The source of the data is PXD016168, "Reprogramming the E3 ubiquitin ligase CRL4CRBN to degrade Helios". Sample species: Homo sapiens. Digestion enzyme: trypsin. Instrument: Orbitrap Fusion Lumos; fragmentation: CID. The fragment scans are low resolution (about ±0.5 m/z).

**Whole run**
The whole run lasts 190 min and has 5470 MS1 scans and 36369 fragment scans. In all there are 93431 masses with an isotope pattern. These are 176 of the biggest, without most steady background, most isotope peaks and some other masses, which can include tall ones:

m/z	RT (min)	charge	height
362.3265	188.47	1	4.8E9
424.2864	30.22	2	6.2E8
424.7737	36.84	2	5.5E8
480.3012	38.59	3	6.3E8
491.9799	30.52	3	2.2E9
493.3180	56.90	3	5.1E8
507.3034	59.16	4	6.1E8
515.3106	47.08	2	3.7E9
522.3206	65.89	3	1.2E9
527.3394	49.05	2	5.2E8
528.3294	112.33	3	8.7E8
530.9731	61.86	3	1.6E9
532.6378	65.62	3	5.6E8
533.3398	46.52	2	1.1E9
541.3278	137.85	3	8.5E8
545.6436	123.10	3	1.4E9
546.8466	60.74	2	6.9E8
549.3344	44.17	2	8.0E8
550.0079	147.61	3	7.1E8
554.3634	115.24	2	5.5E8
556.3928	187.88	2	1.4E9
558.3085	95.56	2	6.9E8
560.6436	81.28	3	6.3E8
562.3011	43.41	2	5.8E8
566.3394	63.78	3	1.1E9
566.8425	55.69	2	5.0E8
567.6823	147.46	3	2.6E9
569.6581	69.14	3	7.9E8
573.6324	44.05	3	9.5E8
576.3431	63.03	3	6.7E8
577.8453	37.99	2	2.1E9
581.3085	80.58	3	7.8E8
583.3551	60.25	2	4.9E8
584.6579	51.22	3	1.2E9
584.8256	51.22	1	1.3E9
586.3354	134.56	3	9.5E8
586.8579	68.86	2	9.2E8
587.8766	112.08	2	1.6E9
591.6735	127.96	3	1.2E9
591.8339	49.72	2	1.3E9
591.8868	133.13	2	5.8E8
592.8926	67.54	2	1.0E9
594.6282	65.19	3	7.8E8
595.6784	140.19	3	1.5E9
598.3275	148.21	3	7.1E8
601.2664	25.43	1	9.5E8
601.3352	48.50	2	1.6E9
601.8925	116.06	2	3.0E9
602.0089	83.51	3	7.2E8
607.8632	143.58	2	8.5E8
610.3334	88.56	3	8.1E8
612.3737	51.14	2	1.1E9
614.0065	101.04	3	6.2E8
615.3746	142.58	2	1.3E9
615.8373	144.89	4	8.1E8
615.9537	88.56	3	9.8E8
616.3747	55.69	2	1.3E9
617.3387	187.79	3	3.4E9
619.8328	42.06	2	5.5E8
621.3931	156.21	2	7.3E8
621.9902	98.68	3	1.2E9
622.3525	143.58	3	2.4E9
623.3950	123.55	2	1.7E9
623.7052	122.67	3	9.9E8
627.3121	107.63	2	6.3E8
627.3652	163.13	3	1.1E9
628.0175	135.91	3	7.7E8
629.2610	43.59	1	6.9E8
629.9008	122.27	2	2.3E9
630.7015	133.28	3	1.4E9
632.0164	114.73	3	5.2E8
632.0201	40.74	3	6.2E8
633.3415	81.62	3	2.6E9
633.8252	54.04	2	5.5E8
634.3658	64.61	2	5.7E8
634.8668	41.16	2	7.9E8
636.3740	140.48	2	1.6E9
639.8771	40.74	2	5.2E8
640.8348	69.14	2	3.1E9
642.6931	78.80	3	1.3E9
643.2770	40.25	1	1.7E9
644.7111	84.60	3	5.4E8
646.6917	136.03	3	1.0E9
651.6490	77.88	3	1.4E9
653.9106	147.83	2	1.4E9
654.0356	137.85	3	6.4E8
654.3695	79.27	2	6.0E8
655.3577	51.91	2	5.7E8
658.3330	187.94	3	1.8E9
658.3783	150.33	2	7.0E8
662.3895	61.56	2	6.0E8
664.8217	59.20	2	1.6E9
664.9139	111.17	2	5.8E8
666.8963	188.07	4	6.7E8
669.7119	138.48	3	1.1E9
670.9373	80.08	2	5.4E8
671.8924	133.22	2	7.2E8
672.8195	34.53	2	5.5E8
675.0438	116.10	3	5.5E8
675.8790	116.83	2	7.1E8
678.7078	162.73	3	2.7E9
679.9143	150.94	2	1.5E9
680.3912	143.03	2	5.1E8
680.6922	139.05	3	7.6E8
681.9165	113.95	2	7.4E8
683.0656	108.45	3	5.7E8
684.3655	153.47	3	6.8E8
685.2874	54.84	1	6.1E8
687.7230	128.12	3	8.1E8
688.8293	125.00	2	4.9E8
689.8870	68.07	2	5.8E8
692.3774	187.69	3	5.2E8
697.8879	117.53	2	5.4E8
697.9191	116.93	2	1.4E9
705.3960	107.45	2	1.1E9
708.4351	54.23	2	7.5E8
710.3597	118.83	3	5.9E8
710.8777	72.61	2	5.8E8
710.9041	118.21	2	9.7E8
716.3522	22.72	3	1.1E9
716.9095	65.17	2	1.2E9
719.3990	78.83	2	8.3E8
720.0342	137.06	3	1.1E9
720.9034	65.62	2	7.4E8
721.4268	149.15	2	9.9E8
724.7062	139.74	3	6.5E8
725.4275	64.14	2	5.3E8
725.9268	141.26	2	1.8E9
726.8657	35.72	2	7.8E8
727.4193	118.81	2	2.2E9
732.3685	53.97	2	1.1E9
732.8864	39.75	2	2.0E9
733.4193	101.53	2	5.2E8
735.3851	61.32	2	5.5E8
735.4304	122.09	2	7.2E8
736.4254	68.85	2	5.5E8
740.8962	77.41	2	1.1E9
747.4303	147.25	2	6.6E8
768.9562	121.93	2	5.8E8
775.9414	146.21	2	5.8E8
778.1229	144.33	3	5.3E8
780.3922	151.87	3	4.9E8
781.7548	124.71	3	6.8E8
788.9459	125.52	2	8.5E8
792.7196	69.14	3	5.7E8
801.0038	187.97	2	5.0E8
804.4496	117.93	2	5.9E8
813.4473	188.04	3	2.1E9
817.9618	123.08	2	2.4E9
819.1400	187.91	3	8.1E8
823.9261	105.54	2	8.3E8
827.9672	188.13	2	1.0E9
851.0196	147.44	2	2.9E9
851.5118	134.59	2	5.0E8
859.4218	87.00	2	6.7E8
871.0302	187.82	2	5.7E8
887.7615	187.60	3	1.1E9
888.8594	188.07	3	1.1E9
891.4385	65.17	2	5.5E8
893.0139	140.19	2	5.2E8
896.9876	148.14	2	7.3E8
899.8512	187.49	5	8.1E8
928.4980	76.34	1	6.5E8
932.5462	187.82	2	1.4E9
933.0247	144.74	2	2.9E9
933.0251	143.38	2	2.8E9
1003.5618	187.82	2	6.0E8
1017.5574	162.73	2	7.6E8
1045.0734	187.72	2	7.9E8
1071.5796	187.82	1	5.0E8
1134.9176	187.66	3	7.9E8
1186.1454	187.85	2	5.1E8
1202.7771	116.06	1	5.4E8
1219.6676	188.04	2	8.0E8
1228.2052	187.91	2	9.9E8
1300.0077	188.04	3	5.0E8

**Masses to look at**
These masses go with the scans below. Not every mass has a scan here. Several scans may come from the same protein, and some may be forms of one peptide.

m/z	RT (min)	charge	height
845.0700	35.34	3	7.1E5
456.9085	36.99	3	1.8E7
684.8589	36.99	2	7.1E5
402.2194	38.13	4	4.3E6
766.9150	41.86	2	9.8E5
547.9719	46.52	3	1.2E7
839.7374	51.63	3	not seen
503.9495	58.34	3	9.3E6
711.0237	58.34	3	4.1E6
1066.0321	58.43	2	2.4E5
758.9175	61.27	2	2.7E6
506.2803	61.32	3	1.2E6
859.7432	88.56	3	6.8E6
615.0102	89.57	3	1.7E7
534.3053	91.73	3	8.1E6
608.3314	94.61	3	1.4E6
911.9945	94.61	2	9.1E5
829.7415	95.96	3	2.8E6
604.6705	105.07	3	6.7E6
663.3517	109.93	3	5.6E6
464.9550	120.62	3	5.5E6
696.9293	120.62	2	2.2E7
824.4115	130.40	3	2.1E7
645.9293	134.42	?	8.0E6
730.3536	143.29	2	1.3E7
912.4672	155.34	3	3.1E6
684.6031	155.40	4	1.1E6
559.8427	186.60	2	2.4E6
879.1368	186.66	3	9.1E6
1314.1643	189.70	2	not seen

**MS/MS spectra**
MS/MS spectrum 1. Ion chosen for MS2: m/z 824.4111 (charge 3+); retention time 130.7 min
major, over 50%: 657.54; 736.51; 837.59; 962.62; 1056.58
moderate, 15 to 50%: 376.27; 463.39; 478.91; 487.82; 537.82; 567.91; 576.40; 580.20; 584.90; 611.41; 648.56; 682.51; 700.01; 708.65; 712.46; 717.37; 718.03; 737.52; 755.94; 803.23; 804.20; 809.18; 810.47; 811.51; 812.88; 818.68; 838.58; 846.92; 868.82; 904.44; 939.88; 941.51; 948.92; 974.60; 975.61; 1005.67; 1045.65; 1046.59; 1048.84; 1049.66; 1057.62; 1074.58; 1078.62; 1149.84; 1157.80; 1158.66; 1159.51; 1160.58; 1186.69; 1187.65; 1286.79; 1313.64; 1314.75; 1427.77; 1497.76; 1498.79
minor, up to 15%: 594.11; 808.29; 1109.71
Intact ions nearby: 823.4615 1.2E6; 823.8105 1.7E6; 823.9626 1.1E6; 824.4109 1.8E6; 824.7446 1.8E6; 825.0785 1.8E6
Annotated peaks: y1 = 376.27, y2 = 463.39, y3 = 576.40, y4 = 736.51, y5 = 837.59, y6 = 974.60, y6^2 = 487.82, y7 = 1045.65, y8 = 1158.66, y8^2 = 580.20, y10^2 = 708.65, b3 = 611.41, b4 = 682.51, b5 = 810.47, b6 = 941.51, b7 = 1056.58, b9 = 1313.64, b9^2 = 657.54, b11 = 1497.76, b13^2 = 868.82, b14^2 = 948.92, b16^2 = 1048.84, b9-H2O^2 = 648.56, b12-H2O^2 = 809.18, precursor-H2O^3 = 818.68, y4+i = 737.52, b5+i = 811.51, y5+i = 838.58, y6+i = 975.61, b7+i = 1057.62
Matches:
- [+229.1629]-SYMAQMDQELAHTC[+57.0215]ISK[+229.1629] (confidence 99%)
From: Protein ecdysoneless homolog (ECD, O95905)

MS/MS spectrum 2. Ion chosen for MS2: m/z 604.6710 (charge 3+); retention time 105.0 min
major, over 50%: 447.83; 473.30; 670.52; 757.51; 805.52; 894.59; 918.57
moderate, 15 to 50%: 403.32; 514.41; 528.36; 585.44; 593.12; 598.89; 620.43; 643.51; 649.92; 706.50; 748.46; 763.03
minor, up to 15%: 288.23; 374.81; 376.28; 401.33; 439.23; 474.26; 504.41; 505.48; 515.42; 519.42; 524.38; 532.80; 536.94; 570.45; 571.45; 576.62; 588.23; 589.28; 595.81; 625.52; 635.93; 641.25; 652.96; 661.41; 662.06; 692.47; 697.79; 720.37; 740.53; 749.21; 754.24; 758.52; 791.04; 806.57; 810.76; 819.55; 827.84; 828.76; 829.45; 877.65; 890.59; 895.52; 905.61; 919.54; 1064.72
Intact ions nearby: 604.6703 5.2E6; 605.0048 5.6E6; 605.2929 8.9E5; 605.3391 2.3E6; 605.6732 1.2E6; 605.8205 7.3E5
Annotated peaks: y2 = 288.23, y3 = 401.33, y4 = 514.41, y5 = 643.51, y6 = 757.51, y7 = 894.59, y7^2 = 447.83, y8^2 = 504.41, y9 = 1064.72, y9^2 = 532.80, y11^2 = 670.52, b2 = 473.30, b3 = 620.43, b4 = 748.46, b5 = 805.52, b5^2 = 403.32, b6 = 918.57, b7^2 = 528.36, b8^2 = 585.44, b9^2 = 649.92, b10^2 = 706.50, b11^2 = 763.03, b12^2 = 819.55, y5-H2O = 625.52, y6-NH3 = 740.53, b7-H2O^2 = 519.42, precursor-H2O^3 = 598.89, b2+i = 474.26, y4+i = 515.42, y6+i = 758.52, b5+i = 806.57, y7+i = 895.52, b6+i = 919.54
Matches:
- [+229.1629]-QDFQGLHNELLLR (confidence 99%)
From: Serine/threonine-protein kinase ATR (ATR, Q13535)

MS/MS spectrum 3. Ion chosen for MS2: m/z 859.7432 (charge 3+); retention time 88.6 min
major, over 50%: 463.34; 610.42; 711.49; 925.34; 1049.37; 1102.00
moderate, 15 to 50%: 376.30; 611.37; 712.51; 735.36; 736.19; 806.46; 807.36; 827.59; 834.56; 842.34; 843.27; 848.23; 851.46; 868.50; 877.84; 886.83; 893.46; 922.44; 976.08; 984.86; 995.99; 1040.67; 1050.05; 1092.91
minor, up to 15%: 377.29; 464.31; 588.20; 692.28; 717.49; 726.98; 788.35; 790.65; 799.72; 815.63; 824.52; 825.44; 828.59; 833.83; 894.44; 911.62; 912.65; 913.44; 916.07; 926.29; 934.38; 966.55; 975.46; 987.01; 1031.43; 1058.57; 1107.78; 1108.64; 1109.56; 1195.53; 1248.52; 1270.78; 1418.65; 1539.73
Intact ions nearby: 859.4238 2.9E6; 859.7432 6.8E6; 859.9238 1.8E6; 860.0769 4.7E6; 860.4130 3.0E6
Annotated peaks: y1 = 376.30, y2 = 463.34, y3 = 610.42, y4 = 711.49, y5 = 824.52, y6 = 911.62, y11^2 = 692.28, y13^2 = 799.72, y14^2 = 843.27, y15^2 = 886.83, y16^2 = 922.44, y17^2 = 995.99, y18^2 = 1031.43, b5 = 588.20, b6 = 735.36, b7 = 806.46, b8 = 893.46, b11 = 1195.53, b16^2 = 833.83, b18^2 = 934.38, b19^2 = 984.86, y13-H2O^2 = 790.65, b7-H2O = 788.35, b17-H2O^2 = 868.50, b19-H2O^2 = 975.46, y1+i = 377.29, y2+i = 464.31, y3+i = 611.37, y4+i = 712.51, b7+i = 807.36
Matches:
- EEEEAFASSQSSQGAQSLTFSK[+229.1629] (confidence 99%)
From: Rab5 GDP/GTP exchange factor (RABGEF1, Q9UJ41)

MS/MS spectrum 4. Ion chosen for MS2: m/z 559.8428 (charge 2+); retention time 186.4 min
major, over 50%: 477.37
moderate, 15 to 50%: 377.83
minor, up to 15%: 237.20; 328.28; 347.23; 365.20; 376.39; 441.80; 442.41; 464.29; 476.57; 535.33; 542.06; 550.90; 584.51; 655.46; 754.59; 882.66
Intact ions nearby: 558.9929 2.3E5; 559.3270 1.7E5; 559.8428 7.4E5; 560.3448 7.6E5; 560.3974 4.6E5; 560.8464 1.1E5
Annotated peaks: y2 = 237.20, y3 = 365.20, b2 = 442.41, b4 = 584.51, b5 = 655.46, b6 = 754.59, b7 = 882.66, y3-H2O = 347.23, precursor-H2O^2 = 550.90
Matches:
- [+229.1629]-LVAAAVQAF (confidence 99%)
From: Protein ecdysoneless homolog (ECD, O95905)

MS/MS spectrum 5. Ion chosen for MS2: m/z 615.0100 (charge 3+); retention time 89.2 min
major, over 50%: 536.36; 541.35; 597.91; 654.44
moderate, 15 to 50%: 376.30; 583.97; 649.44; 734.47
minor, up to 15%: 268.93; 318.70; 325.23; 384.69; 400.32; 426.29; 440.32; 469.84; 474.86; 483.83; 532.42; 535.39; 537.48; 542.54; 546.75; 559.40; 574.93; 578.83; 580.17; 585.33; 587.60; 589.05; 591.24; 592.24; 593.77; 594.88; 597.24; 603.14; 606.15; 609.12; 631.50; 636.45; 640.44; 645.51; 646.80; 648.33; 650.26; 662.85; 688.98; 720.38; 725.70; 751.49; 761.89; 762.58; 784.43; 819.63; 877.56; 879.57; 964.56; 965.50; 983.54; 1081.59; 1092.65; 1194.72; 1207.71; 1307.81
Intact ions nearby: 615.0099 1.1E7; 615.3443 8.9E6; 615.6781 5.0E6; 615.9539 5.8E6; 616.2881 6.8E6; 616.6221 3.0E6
Annotated peaks: y1 = 376.30, y2 = 536.36, y3 = 649.44, y3^2 = 325.23, y4 = 762.58, y5 = 877.56, y6 = 964.56, y7 = 1092.65, y8 = 1207.71, b2 = 400.32, b4 = 636.45, b5 = 751.49, b6 = 879.57, b6^2 = 440.32, b7^2 = 483.83, b8 = 1081.59, b8^2 = 541.35, b9 = 1194.72, b9^2 = 597.91, b10 = 1307.81, b11^2 = 734.47, y3-H2O = 631.50, b8-H2O^2 = 532.42, b9-H2O^2 = 589.05, precursor-H2O^3 = 609.12, y3+i = 650.26, y6+i = 965.50
Matches:
- [+229.1629]-GIHVDQSDLLC[+57.0215]K[+229.1629] (confidence 99%)
From: Rab5 GDP/GTP exchange factor (RABGEF1, Q9UJ41)

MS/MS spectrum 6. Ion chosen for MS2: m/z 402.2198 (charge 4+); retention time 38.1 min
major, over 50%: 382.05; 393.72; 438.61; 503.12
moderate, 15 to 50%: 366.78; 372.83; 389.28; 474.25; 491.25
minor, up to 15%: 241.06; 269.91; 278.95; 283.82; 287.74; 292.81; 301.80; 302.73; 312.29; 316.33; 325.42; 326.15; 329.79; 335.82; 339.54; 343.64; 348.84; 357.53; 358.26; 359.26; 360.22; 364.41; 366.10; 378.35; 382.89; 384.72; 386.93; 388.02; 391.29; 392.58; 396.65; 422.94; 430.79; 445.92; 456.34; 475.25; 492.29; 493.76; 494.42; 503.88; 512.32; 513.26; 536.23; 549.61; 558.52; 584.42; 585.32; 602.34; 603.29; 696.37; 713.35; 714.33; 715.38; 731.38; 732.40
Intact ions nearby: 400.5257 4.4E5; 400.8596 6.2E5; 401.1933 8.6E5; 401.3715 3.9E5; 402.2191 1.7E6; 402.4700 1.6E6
Annotated peaks: y5^2 = 325.42, y6^2 = 382.05, y7^2 = 438.61, y7^3 = 292.81, y8^2 = 503.12, y9^3 = 378.35, b1 = 359.26, b2 = 474.25, b3 = 602.34, b3^2 = 301.80, b4 = 731.38, b4-NH3 = 714.33, b1+i = 360.22, b2+i = 475.25, b4-NH3+i = 715.38, b4+i = 732.40
Matches:
- [+229.1629]-EDQEILHSLHR (confidence 99%)
From: Erythroid differentiation-related factor 1 (EDRF1, Q3B7T1)

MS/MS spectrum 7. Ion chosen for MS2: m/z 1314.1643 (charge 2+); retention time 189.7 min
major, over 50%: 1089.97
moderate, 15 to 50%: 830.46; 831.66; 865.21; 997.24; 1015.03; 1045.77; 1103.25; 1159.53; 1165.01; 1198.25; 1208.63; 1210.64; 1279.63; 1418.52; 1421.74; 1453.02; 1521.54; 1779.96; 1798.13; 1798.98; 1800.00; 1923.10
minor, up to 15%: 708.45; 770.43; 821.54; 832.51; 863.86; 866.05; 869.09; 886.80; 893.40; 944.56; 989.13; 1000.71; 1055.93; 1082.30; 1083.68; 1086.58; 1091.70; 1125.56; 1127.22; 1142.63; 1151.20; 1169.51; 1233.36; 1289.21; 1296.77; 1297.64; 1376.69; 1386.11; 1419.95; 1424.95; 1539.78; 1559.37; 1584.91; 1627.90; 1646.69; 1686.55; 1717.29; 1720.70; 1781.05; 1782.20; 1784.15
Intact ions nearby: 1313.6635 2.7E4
Annotated peaks: none made
Matches: unidentified

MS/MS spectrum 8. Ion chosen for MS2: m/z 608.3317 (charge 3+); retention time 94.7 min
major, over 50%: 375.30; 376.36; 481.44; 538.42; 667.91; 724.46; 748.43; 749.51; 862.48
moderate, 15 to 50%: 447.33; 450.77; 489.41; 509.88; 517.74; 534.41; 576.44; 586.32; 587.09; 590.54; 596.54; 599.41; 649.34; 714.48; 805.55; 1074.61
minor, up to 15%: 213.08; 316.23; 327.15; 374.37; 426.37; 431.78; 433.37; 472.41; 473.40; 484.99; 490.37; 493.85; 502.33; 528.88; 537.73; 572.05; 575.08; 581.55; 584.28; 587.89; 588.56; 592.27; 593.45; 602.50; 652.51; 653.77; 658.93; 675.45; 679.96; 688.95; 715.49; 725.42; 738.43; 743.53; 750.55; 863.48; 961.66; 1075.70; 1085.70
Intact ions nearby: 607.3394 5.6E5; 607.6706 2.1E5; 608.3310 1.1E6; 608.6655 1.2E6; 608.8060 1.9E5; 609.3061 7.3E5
Annotated peaks: y1 = 376.36, y2 = 489.41, y3 = 652.51, y4 = 749.51, y4^2 = 375.30, y6 = 961.66, y6^2 = 481.44, y7^2 = 509.88, y8^2 = 538.42, y10^2 = 653.77, b4 = 649.34, b5 = 748.43, b6 = 805.55, b7 = 862.48, b7^2 = 431.78, b9 = 1074.61, b9^2 = 537.73, b10^2 = 586.32, b11^2 = 667.91, b12^2 = 724.46, b9-H2O^2 = 528.88, b11-H2O^2 = 658.93, precursor-H2O^3 = 602.50, y4+i = 750.55, b7+i = 863.48
Matches:
- [+229.1629]-SNSMVGGPDPYLK[+229.1629] (confidence 99%)
From: Protein argonaute-4 (AGO4, Q9HCK5)

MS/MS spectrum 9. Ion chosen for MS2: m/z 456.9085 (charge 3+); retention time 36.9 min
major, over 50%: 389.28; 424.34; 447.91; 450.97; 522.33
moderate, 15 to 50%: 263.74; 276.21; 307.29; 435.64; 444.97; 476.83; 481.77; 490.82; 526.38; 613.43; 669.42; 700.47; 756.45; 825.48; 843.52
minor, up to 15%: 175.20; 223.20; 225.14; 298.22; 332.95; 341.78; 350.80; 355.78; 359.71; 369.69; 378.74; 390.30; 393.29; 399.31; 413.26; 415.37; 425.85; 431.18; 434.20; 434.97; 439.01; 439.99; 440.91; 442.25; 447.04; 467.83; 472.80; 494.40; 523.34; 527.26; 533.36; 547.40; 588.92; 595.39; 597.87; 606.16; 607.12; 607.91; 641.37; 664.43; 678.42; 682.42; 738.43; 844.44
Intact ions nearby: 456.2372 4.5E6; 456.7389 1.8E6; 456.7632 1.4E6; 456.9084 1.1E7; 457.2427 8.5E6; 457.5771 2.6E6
Annotated peaks: y1 = 175.20, y2 = 276.21, y3 = 389.28, y4 = 526.38, y4^2 = 263.74, y5 = 613.43, y5^2 = 307.29, y6 = 700.47, y6^2 = 350.80, y7^2 = 424.34, b1 = 393.29, b2 = 522.33, b3 = 669.42, b4 = 756.45, b4^2 = 378.74, b5 = 843.52, b6^2 = 490.82, b7^2 = 547.40, b8^2 = 597.87, y5-H2O = 595.39, y5-H2O^2 = 298.22, y6-H2O = 682.42, b4-H2O = 738.43, b5-H2O = 825.48, b6-H2O^2 = 481.77, a2 = 494.40, a3 = 641.37, precursor-H2O^3 = 450.97, y3+i = 390.30, b2+i = 523.34, y4+i = 527.26, b5+i = 844.44
Matches:
- [+229.1629]-YEFSSHITR (confidence 99%)
From: DNA-binding protein Ikaros (IKZF1, Q13422)

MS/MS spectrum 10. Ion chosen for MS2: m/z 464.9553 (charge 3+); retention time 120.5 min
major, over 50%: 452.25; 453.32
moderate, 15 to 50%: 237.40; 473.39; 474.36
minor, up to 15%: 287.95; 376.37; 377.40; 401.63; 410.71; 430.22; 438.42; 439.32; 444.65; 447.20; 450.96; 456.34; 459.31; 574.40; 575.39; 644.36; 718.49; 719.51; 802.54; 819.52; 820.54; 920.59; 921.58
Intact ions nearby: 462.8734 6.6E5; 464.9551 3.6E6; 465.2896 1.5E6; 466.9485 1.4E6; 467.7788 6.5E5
Annotated peaks: y1 = 376.37, y2 = 473.39, y2^2 = 237.40, y3 = 574.40, y3^2 = 287.95, y6 = 921.58, b4 = 718.49, b5 = 819.52, b6 = 920.59, precursor-H2O^3 = 459.31, y1+i = 377.40
Matches:
- [+229.1629]-LEVFTTPK[+229.1629] (confidence 99%)
From: Protein ELYS (AHCTF1, Q8WYP5)

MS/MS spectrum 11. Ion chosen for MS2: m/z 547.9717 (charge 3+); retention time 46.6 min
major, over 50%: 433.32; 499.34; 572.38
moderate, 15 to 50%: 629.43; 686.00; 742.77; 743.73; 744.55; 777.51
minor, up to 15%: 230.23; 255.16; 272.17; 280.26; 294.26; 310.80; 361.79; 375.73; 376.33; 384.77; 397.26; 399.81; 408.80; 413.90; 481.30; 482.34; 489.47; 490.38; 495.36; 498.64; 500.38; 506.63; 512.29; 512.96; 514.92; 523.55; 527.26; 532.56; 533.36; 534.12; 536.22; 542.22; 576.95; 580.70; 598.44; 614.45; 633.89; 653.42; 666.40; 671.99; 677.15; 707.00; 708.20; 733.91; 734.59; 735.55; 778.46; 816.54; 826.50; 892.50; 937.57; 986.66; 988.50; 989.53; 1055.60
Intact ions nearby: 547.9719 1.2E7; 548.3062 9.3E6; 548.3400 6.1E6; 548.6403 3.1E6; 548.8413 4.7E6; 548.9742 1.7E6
Annotated peaks: y2 = 272.17, y4 = 499.34, y5 = 614.45, y6 = 777.51, y7 = 892.50, y8 = 1055.60, b3^2 = 433.32, b4^2 = 514.92, b5^2 = 572.38, b6^2 = 629.43, b7^2 = 686.00, b8^2 = 734.59, precursor-H2O^3 = 542.22, y4+i = 500.38, y6+i = 778.46
Matches:
- [+229.1629]-K[+229.1629]YDYDNLPR (confidence 99%)
From: Polypeptide N-acetylgalactosaminyltransferase 12 (GALNT12, Q8IXK2)

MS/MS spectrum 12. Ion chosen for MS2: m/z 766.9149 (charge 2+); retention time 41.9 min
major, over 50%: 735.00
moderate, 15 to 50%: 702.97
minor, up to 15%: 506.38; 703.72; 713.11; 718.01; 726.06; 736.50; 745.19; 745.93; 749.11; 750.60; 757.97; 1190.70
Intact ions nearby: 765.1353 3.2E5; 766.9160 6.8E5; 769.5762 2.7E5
Annotated peaks: precursor-H2O^2 = 757.97
Matches:
- [+229.1629]-LYAM[+15.9949]QTGM[+15.9949]K[+229.1629] (confidence 90%)
From: Vacuolar protein sorting-associated protein VTA1 homolog (VTA1, Q9NP79)

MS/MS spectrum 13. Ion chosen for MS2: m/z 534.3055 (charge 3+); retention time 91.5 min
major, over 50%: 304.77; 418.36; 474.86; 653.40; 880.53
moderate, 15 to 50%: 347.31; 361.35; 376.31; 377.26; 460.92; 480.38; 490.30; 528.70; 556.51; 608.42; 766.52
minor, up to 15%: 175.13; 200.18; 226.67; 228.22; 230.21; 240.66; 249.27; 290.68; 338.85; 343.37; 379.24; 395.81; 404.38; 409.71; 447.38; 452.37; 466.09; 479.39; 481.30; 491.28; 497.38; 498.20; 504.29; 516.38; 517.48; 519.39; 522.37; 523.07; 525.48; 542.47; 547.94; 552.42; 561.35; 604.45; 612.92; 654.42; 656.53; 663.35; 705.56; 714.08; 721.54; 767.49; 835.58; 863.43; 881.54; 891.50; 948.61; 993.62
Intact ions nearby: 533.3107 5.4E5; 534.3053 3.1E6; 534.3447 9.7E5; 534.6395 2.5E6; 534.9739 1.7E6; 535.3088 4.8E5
Annotated peaks: y1 = 175.13, y3 = 377.26, y4 = 490.30, y5 = 653.40, y6 = 766.52, y7 = 880.53, y8 = 993.62, y8^2 = 497.38, y9^2 = 561.35, b1 = 343.37, b2 = 480.38, b3 = 608.42, b3^2 = 304.77, b4 = 721.54, b4^2 = 361.35, b5 = 835.58, b5^2 = 418.36, b6 = 948.61, b6^2 = 474.86, b7^2 = 556.51, b8^2 = 612.92, b10^2 = 714.08, a2 = 452.37, precursor-H2O^3 = 528.70, b2+i = 481.30, y4+i = 491.28, y5+i = 654.42, y6+i = 767.49, y7+i = 881.54
Matches:
- [+229.1629]-LHQINIYLSDR (confidence 99%)
From: Polypeptide N-acetylgalactosaminyltransferase 12 (GALNT12, Q8IXK2)

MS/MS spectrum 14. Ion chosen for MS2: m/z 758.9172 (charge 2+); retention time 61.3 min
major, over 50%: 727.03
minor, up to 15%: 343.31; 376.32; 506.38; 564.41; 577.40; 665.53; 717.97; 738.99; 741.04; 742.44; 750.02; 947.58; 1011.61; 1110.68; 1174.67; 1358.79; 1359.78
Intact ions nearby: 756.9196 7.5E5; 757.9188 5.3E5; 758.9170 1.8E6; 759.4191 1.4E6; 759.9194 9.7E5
Annotated peaks: y1 = 376.32, y3 = 564.41, y8 = 1174.67, b1 = 343.31, b2 = 506.38, b3 = 577.40
Matches:
- [+229.1629]-LYAM[+15.9949]QTGMK[+229.1629] (confidence 90%)
From: Vacuolar protein sorting-associated protein VTA1 homolog (VTA1, Q9NP79)

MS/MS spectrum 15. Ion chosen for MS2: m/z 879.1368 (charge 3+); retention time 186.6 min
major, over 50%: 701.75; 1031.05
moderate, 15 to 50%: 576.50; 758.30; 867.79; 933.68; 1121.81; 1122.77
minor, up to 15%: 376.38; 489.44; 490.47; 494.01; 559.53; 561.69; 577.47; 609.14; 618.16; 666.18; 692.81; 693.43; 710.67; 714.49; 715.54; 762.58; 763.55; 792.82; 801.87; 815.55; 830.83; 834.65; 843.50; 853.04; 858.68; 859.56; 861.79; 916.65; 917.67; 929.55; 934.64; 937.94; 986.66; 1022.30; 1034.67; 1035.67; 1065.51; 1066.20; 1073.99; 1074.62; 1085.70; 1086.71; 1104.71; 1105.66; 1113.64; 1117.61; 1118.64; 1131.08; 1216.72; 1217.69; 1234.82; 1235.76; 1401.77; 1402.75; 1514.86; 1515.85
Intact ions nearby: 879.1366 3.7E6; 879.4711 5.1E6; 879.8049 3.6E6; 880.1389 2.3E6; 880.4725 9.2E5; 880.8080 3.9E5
Annotated peaks: y1 = 376.38, y2 = 489.44, y3 = 576.50, y4 = 762.58, y6 = 933.68, y7 = 1034.67, y9 = 1234.82, y11^2 = 710.67, b4 = 714.49, b5 = 815.55, b6 = 929.55, b7 = 986.66, b8 = 1117.61, b9 = 1216.72, b11 = 1401.77, b11^2 = 701.75, b12 = 1514.86, b12^2 = 758.30, b13^2 = 801.87, y5-H2O = 858.68, y5-NH3 = 859.56, y6-NH3 = 916.65, y8-NH3 = 1104.71, y8 or b19-H2O^2 = 1121.81, y2+i = 490.47, y3+i = 577.47, b4+i = 715.54, y4+i = 763.55, y6+i = 934.64, y7+i = 1035.67, y8-NH3+i = 1105.66, b8+i = 1118.64
Matches:
- [+229.1629]-QDQITNGMVNAISTGNWSLK[+229.1629] (confidence 99%)
From: DNA-directed RNA polymerase III subunit RPC2 (POLR3B, Q9NW08)

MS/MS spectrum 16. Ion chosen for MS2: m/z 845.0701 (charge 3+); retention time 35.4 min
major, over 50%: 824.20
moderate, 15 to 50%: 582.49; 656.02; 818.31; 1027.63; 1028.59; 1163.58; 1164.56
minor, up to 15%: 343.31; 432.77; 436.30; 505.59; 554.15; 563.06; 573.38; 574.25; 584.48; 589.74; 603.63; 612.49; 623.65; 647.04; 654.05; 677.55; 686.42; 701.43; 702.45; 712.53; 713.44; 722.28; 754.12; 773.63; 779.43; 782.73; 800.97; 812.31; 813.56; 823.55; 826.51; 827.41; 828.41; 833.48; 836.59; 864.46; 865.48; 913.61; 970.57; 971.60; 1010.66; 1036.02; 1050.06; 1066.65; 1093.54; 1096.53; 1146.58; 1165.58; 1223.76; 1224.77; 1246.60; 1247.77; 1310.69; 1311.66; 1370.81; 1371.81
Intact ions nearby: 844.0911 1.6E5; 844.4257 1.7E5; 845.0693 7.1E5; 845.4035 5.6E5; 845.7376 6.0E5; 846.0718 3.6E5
Annotated peaks: y4 = 436.30, y5 = 573.38, y6 = 701.43, y7 = 864.46, y7^2 = 432.77, y9 = 1066.65, y10 = 1163.58, y10^2 = 582.49, y11 = 1310.69, y11^2 = 656.02, y13^2 = 754.12, y14^2 = 782.73, b1 = 343.31, b4 = 584.48, b6 = 712.53, b7 = 826.51, b8 = 913.61, b9 = 970.57, b10 = 1027.63, b11^2 = 563.06, b12 = 1223.76, b12^2 = 612.49, b13 = 1370.81, y10-NH3 = 1146.58, y5+i = 574.25, y7+i = 865.48, b10+i = 1028.59, y10+i = 1164.56, y11+i = 1311.66, b13+i = 1371.81
Matches:
- [+229.1629]-LGPSGANSGGPVM[+15.9949]PSDYQHSSSR (confidence 99%)
From: Cyclin-dependent kinase 19 (CDK19, Q9BWU1)

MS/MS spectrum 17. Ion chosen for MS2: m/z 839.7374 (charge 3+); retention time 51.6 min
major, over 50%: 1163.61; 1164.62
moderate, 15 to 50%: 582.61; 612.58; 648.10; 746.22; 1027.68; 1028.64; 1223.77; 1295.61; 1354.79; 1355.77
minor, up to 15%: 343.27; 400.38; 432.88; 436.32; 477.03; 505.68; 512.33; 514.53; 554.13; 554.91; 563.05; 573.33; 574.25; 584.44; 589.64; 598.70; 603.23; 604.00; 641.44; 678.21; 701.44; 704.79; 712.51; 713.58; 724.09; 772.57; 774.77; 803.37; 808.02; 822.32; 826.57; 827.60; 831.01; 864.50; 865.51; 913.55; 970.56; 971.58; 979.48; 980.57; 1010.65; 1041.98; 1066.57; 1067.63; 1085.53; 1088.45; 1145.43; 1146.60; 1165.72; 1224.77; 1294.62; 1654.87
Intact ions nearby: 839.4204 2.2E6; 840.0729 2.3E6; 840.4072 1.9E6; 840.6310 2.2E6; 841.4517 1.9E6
Compared with scan 16, this peptide measures about 16.00 Da lighter. Shared peaks include that scan's b12^2, y4, y5, y6, y7, y9, y10 and y10^2. Moved by the same mass, divided by the ion's charge: scan 16's b13 to 1354.79, y11 to 1294.62, y11^2 to 648.10, y13^2 to 746.22, y14^2 to 774.77.
Annotated peaks: y4 = 436.32, y5 = 573.33, y6 = 701.44, y7 = 864.50, y8 = 979.48, y9 = 1066.57, y10 = 1163.61, y10^2 = 582.61, y11 = 1294.62, y11^2 = 648.10, y13^2 = 746.22, y14^2 = 774.77, b1 = 343.27, b2 = 400.38, b4 = 584.44, b5 = 641.44, b6 = 712.51, b7 = 826.57, b8 = 913.55, b9 = 970.56, b10 = 1027.68, b11^2 = 563.05, b12 = 1223.77, b12^2 = 612.58, b13 = 1354.79, y10-NH3 = 1146.60, b10-NH3 = 1010.65, b11-H2O^2 = 554.13, y5+i = 574.25, b6+i = 713.58, y7+i = 865.51, b9+i = 971.58, b10+i = 1028.64, y10+i = 1164.62, b12+i = 1224.77
Matches:
- [+229.1629]-LGPSGANSGGPVMPSDYQHSSSR (confidence 99%)
From: Cyclin-dependent kinase 19 (CDK19, Q9BWU1)

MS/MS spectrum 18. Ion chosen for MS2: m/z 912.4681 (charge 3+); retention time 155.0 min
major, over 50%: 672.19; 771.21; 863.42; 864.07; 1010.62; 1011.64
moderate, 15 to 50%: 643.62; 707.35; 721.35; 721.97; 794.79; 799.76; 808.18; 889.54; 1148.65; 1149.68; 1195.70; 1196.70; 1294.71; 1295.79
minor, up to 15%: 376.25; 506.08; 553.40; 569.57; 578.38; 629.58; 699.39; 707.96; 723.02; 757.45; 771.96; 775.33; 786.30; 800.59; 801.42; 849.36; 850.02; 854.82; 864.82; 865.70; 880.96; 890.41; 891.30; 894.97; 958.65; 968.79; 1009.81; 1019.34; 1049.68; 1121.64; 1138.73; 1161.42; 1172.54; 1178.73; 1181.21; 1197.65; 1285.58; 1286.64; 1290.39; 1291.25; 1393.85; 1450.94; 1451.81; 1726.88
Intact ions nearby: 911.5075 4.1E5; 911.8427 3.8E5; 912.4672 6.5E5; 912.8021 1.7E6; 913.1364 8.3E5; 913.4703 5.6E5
Annotated peaks: y1 = 376.25, y3 = 699.39, y6 = 1010.62, y6^2 = 506.08, y7 = 1138.73, y8 = 1195.70, y9 = 1294.71, y10 = 1393.85, y11 = 1450.94, y12^2 = 794.79, b5 = 889.54, b6 = 1049.68, b7 = 1148.65, b8 = 1285.58, b8^2 = 643.62, b9^2 = 672.19, b10^2 = 721.35, b11^2 = 771.21, b12^2 = 799.76, b13^2 = 863.42, b15^2 = 968.79, b16^2 = 1019.34, y7-NH3 = 1121.64, y8-NH3 = 1178.73, b4-NH3 = 757.45, b5+i = 890.41, y6+i = 1011.64, y8+i = 1196.70, b8+i = 1286.64, y9+i = 1295.79
Matches:
- [+229.1629]-WVC[+57.0215]VDC[+57.0215]VHGVVGQPLTC[+57.0215]YK[+229.1629] (confidence 99%)
From: DNA repair protein complementing XP-C cells (XPC, Q01831)

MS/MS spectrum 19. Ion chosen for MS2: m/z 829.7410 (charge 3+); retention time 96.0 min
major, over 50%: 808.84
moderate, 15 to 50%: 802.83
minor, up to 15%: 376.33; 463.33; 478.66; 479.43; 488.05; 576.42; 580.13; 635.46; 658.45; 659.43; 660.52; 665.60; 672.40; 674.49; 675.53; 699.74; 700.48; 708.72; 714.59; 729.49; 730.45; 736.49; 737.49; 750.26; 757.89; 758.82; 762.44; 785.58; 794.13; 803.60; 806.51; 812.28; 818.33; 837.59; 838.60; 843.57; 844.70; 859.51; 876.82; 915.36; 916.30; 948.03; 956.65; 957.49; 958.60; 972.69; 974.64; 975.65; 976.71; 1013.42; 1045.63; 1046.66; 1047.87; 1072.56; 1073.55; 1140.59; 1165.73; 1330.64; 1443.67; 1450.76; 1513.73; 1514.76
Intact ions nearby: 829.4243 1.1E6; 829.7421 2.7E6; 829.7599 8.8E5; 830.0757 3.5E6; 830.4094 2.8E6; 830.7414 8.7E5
Against scan 1, this peptide measures about 15.99 Da heavier. Shared peaks include that scan's y1, y2, y3, y4, y5, y6, y7 and y8^2. Moved by the same mass, divided by the ion's charge: scan 1's b7 to 1072.56, b9^2 to 665.60, b11 to 1513.73.
Annotated peaks: y1 = 376.33, y2 = 463.33, y3 = 576.42, y4 = 736.49, y5 = 837.59, y6 = 974.64, y7 = 1045.63, y8^2 = 580.13, b7 = 1072.56, b9^2 = 665.60, b11 = 1513.73, y4+i = 737.49, y5+i = 838.60, y6+i = 975.65, y7+i = 1046.66, b7+i = 1073.55
Matches:
- [+229.1629]-SYM[+15.9949]AQMDQELAHTC[+57.0215]ISK[+229.1629] (confidence 60%)
- [+229.1629]-SYMAQM[+15.9949]DQELAHTC[+57.0215]ISK[+229.1629] (confidence 40%)
The doubt is over which residue is modified.
From: Protein ecdysoneless homolog (ECD, O95905)

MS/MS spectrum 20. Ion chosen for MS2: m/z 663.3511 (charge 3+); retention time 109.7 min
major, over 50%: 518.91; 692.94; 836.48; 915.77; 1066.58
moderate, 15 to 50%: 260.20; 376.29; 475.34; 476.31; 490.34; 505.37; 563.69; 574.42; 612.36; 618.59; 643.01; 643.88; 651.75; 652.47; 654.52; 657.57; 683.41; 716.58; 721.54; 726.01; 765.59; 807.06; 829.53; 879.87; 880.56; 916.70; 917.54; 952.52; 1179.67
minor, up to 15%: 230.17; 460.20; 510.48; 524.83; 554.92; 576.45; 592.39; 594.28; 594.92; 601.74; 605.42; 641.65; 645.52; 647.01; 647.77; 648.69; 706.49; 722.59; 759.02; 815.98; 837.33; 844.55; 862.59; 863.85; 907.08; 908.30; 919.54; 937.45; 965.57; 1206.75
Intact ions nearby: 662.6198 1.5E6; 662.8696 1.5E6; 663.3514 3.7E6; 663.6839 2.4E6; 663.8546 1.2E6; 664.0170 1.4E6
Annotated peaks: y1 = 376.29, y2 = 505.37, y3 = 618.59, y4 = 765.59, y5 = 880.56, y6^2 = 518.91, y7^2 = 576.45, y8^2 = 641.65, y11^2 = 829.53, b3 = 592.39, b4 = 706.49, b6 = 952.52, b7^2 = 554.92, b8^2 = 612.36, b11^2 = 807.06, y5-H2O = 862.59, b3-H2O = 574.42, b8-NH3 = 1206.75, precursor-H2O^3 = 657.57
Matches:
- [+229.1629]-TFNNMDRDFLEK[+229.1629] (confidence 99%)
From: Sorting nexin-13 (SNX13, Q9Y5W8)

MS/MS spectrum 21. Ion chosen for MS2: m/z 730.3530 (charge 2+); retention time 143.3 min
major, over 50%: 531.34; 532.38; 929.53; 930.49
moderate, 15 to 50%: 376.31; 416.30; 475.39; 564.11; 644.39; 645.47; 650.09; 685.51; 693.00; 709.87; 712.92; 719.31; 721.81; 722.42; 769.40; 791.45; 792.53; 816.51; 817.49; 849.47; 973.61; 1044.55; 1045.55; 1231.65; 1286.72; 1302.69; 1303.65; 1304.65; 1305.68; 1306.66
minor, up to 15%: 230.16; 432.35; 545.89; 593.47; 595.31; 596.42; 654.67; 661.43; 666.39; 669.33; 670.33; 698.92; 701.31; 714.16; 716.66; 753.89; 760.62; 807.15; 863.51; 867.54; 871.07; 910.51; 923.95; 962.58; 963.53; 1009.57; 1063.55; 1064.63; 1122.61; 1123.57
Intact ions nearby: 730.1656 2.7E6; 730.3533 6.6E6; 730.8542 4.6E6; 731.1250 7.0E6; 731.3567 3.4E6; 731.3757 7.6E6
Annotated peaks: y5 = 669.33, y6 = 816.51, y7 = 929.53, y8 = 1044.55, b1 = 416.30, b2 = 531.34, b3 = 644.39, b4 = 791.45, b6 = 962.58, b7 = 1122.61, y4-NH3 = 595.31
Matches:
- [+229.1629]-WDLFGNC[+57.0215]YR (confidence 99%)
From: Cohesin subunit SA-1 (STAG1, Q8WVM7)

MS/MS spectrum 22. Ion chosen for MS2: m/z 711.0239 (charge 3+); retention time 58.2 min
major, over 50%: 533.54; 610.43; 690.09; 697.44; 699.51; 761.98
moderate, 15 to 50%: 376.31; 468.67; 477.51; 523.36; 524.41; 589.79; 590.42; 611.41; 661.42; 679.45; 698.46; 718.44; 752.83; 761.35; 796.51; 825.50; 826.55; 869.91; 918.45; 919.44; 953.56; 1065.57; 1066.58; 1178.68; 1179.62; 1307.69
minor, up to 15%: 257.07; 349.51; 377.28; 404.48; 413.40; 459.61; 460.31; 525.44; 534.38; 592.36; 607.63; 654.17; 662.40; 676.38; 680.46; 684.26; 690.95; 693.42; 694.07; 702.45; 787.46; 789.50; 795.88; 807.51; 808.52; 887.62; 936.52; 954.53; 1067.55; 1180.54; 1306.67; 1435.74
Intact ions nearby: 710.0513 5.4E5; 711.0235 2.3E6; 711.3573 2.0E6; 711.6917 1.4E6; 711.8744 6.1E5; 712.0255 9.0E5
Annotated peaks: y1 = 376.31, y2 = 523.36, y3 = 610.43, y4 = 697.44, y4^2 = 349.51, y5 = 825.50, y5^2 = 413.40, y6 = 953.56, y6^2 = 477.51, y7 = 1066.58, y8^2 = 607.63, b4 = 702.45, b5 = 789.50, b6 = 918.45, b7 = 1065.57, b7^2 = 533.54, b8 = 1178.68, b8^2 = 589.79, b9 = 1306.67, b9^2 = 654.17, y3-H2O = 592.36, y4-H2O = 679.45, y5-H2O = 807.51, y5-NH3 = 808.52, y6-NH3 = 936.52, b11^2 or a5 = 761.35, y1+i = 377.28, y3+i = 611.41, y4-H2O+i = 680.46, y4+i = 698.46, y5+i = 826.55, b6+i = 919.44, y6+i = 954.53, y7+i = 1067.55
Matches:
- [+229.1629]-PSQC[+57.0215]SEFIQQSSM[+15.9949]K[+229.1629] (confidence 99%)
From: Protein ELYS (AHCTF1, Q8WYP5)

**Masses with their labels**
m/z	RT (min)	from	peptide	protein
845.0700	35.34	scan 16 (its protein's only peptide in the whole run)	[+229.1629]-LGPSGANSGGPVM[+15.9949]PSDYQHSSSR	CDK19 (rests on one peptide)
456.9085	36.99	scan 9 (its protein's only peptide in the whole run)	[+229.1629]-YEFSSHITR	IKZF1 (rests on one peptide)
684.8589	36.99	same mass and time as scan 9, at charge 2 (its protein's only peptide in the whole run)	[+229.1629]-YEFSSHITR	IKZF1 (rests on one peptide)
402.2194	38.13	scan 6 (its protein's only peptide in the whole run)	[+229.1629]-EDQEILHSLHR	EDRF1 (rests on one peptide)
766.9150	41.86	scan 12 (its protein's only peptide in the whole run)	[+229.1629]-LYAM[+15.9949]QTGM[+15.9949]K[+229.1629]	VTA1 (rests on one peptide)
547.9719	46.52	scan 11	[+229.1629]-K[+229.1629]YDYDNLPR	GALNT12
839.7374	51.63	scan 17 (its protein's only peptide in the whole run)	[+229.1629]-LGPSGANSGGPVMPSDYQHSSSR	CDK19 (rests on one peptide)
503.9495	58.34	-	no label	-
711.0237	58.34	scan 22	[+229.1629]-PSQC[+57.0215]SEFIQQSSM[+15.9949]K[+229.1629]	AHCTF1
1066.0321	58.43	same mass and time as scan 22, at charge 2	[+229.1629]-PSQC[+57.0215]SEFIQQSSM[+15.9949]K[+229.1629]	AHCTF1
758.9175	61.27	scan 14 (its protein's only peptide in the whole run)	[+229.1629]-LYAM[+15.9949]QTGMK[+229.1629]	VTA1 (rests on one peptide)
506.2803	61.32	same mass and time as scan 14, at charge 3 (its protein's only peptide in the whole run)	[+229.1629]-LYAM[+15.9949]QTGMK[+229.1629]	VTA1 (rests on one peptide)
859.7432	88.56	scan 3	EEEEAFASSQSSQGAQSLTFSK[+229.1629]	RABGEF1
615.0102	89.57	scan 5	[+229.1629]-GIHVDQSDLLC[+57.0215]K[+229.1629]	RABGEF1
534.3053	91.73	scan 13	[+229.1629]-LHQINIYLSDR	GALNT12
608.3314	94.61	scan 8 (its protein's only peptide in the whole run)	[+229.1629]-SNSMVGGPDPYLK[+229.1629]	AGO4 (rests on one peptide)
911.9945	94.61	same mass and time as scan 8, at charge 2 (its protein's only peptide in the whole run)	[+229.1629]-SNSMVGGPDPYLK[+229.1629]	AGO4 (rests on one peptide)
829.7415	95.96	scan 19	[+229.1629]-SYM[+15.9949]AQMDQELAHTC[+57.0215]ISK[+229.1629] (site uncertain)	ECD
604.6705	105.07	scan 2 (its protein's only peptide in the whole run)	[+229.1629]-QDFQGLHNELLLR	ATR (rests on one peptide)
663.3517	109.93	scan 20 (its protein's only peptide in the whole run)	[+229.1629]-TFNNMDRDFLEK[+229.1629]	SNX13 (rests on one peptide)
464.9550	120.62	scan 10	[+229.1629]-LEVFTTPK[+229.1629]	AHCTF1
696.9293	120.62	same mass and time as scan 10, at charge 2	[+229.1629]-LEVFTTPK[+229.1629]	AHCTF1
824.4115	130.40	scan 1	[+229.1629]-SYMAQMDQELAHTC[+57.0215]ISK[+229.1629]	ECD
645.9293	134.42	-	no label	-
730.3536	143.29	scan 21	[+229.1629]-WDLFGNC[+57.0215]YR	STAG1
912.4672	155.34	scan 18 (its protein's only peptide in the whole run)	[+229.1629]-WVC[+57.0215]VDC[+57.0215]VHGVVGQPLTC[+57.0215]YK[+229.1629]	XPC (rests on one peptide)
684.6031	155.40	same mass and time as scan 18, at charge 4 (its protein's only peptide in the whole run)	[+229.1629]-WVC[+57.0215]VDC[+57.0215]VHGVVGQPLTC[+57.0215]YK[+229.1629]	XPC (rests on one peptide)
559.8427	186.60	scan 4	[+229.1629]-LVAAAVQAF	ECD
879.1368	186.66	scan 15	[+229.1629]-QDQITNGMVNAISTGNWSLK[+229.1629]	POLR3B
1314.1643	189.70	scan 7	no label	-

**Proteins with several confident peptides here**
- Scans 1, 4 and 19: 2 peptides of Protein ecdysoneless homolog (ECD, O95905). These scans cover residues 227-235 and 544-560 of its 644 residues.
- Scans 3 and 5: 2 peptides of Rab5 GDP/GTP exchange factor (RABGEF1, Q9UJ41). These scans cover residues 9-20 and 64-85 of its 491 residues.
- Scans 10 and 22: 2 peptides of Protein ELYS (AHCTF1, Q8WYP5). These scans cover residues 1128-1141 and 1252-1259 of its 2266 residues.
- Scans 11 and 13: 2 peptides of Polypeptide N-acetylgalactosaminyltransferase 12 (GALNT12, Q8IXK2). These scans cover residues 100-110 and 129-137 of its 581 residues.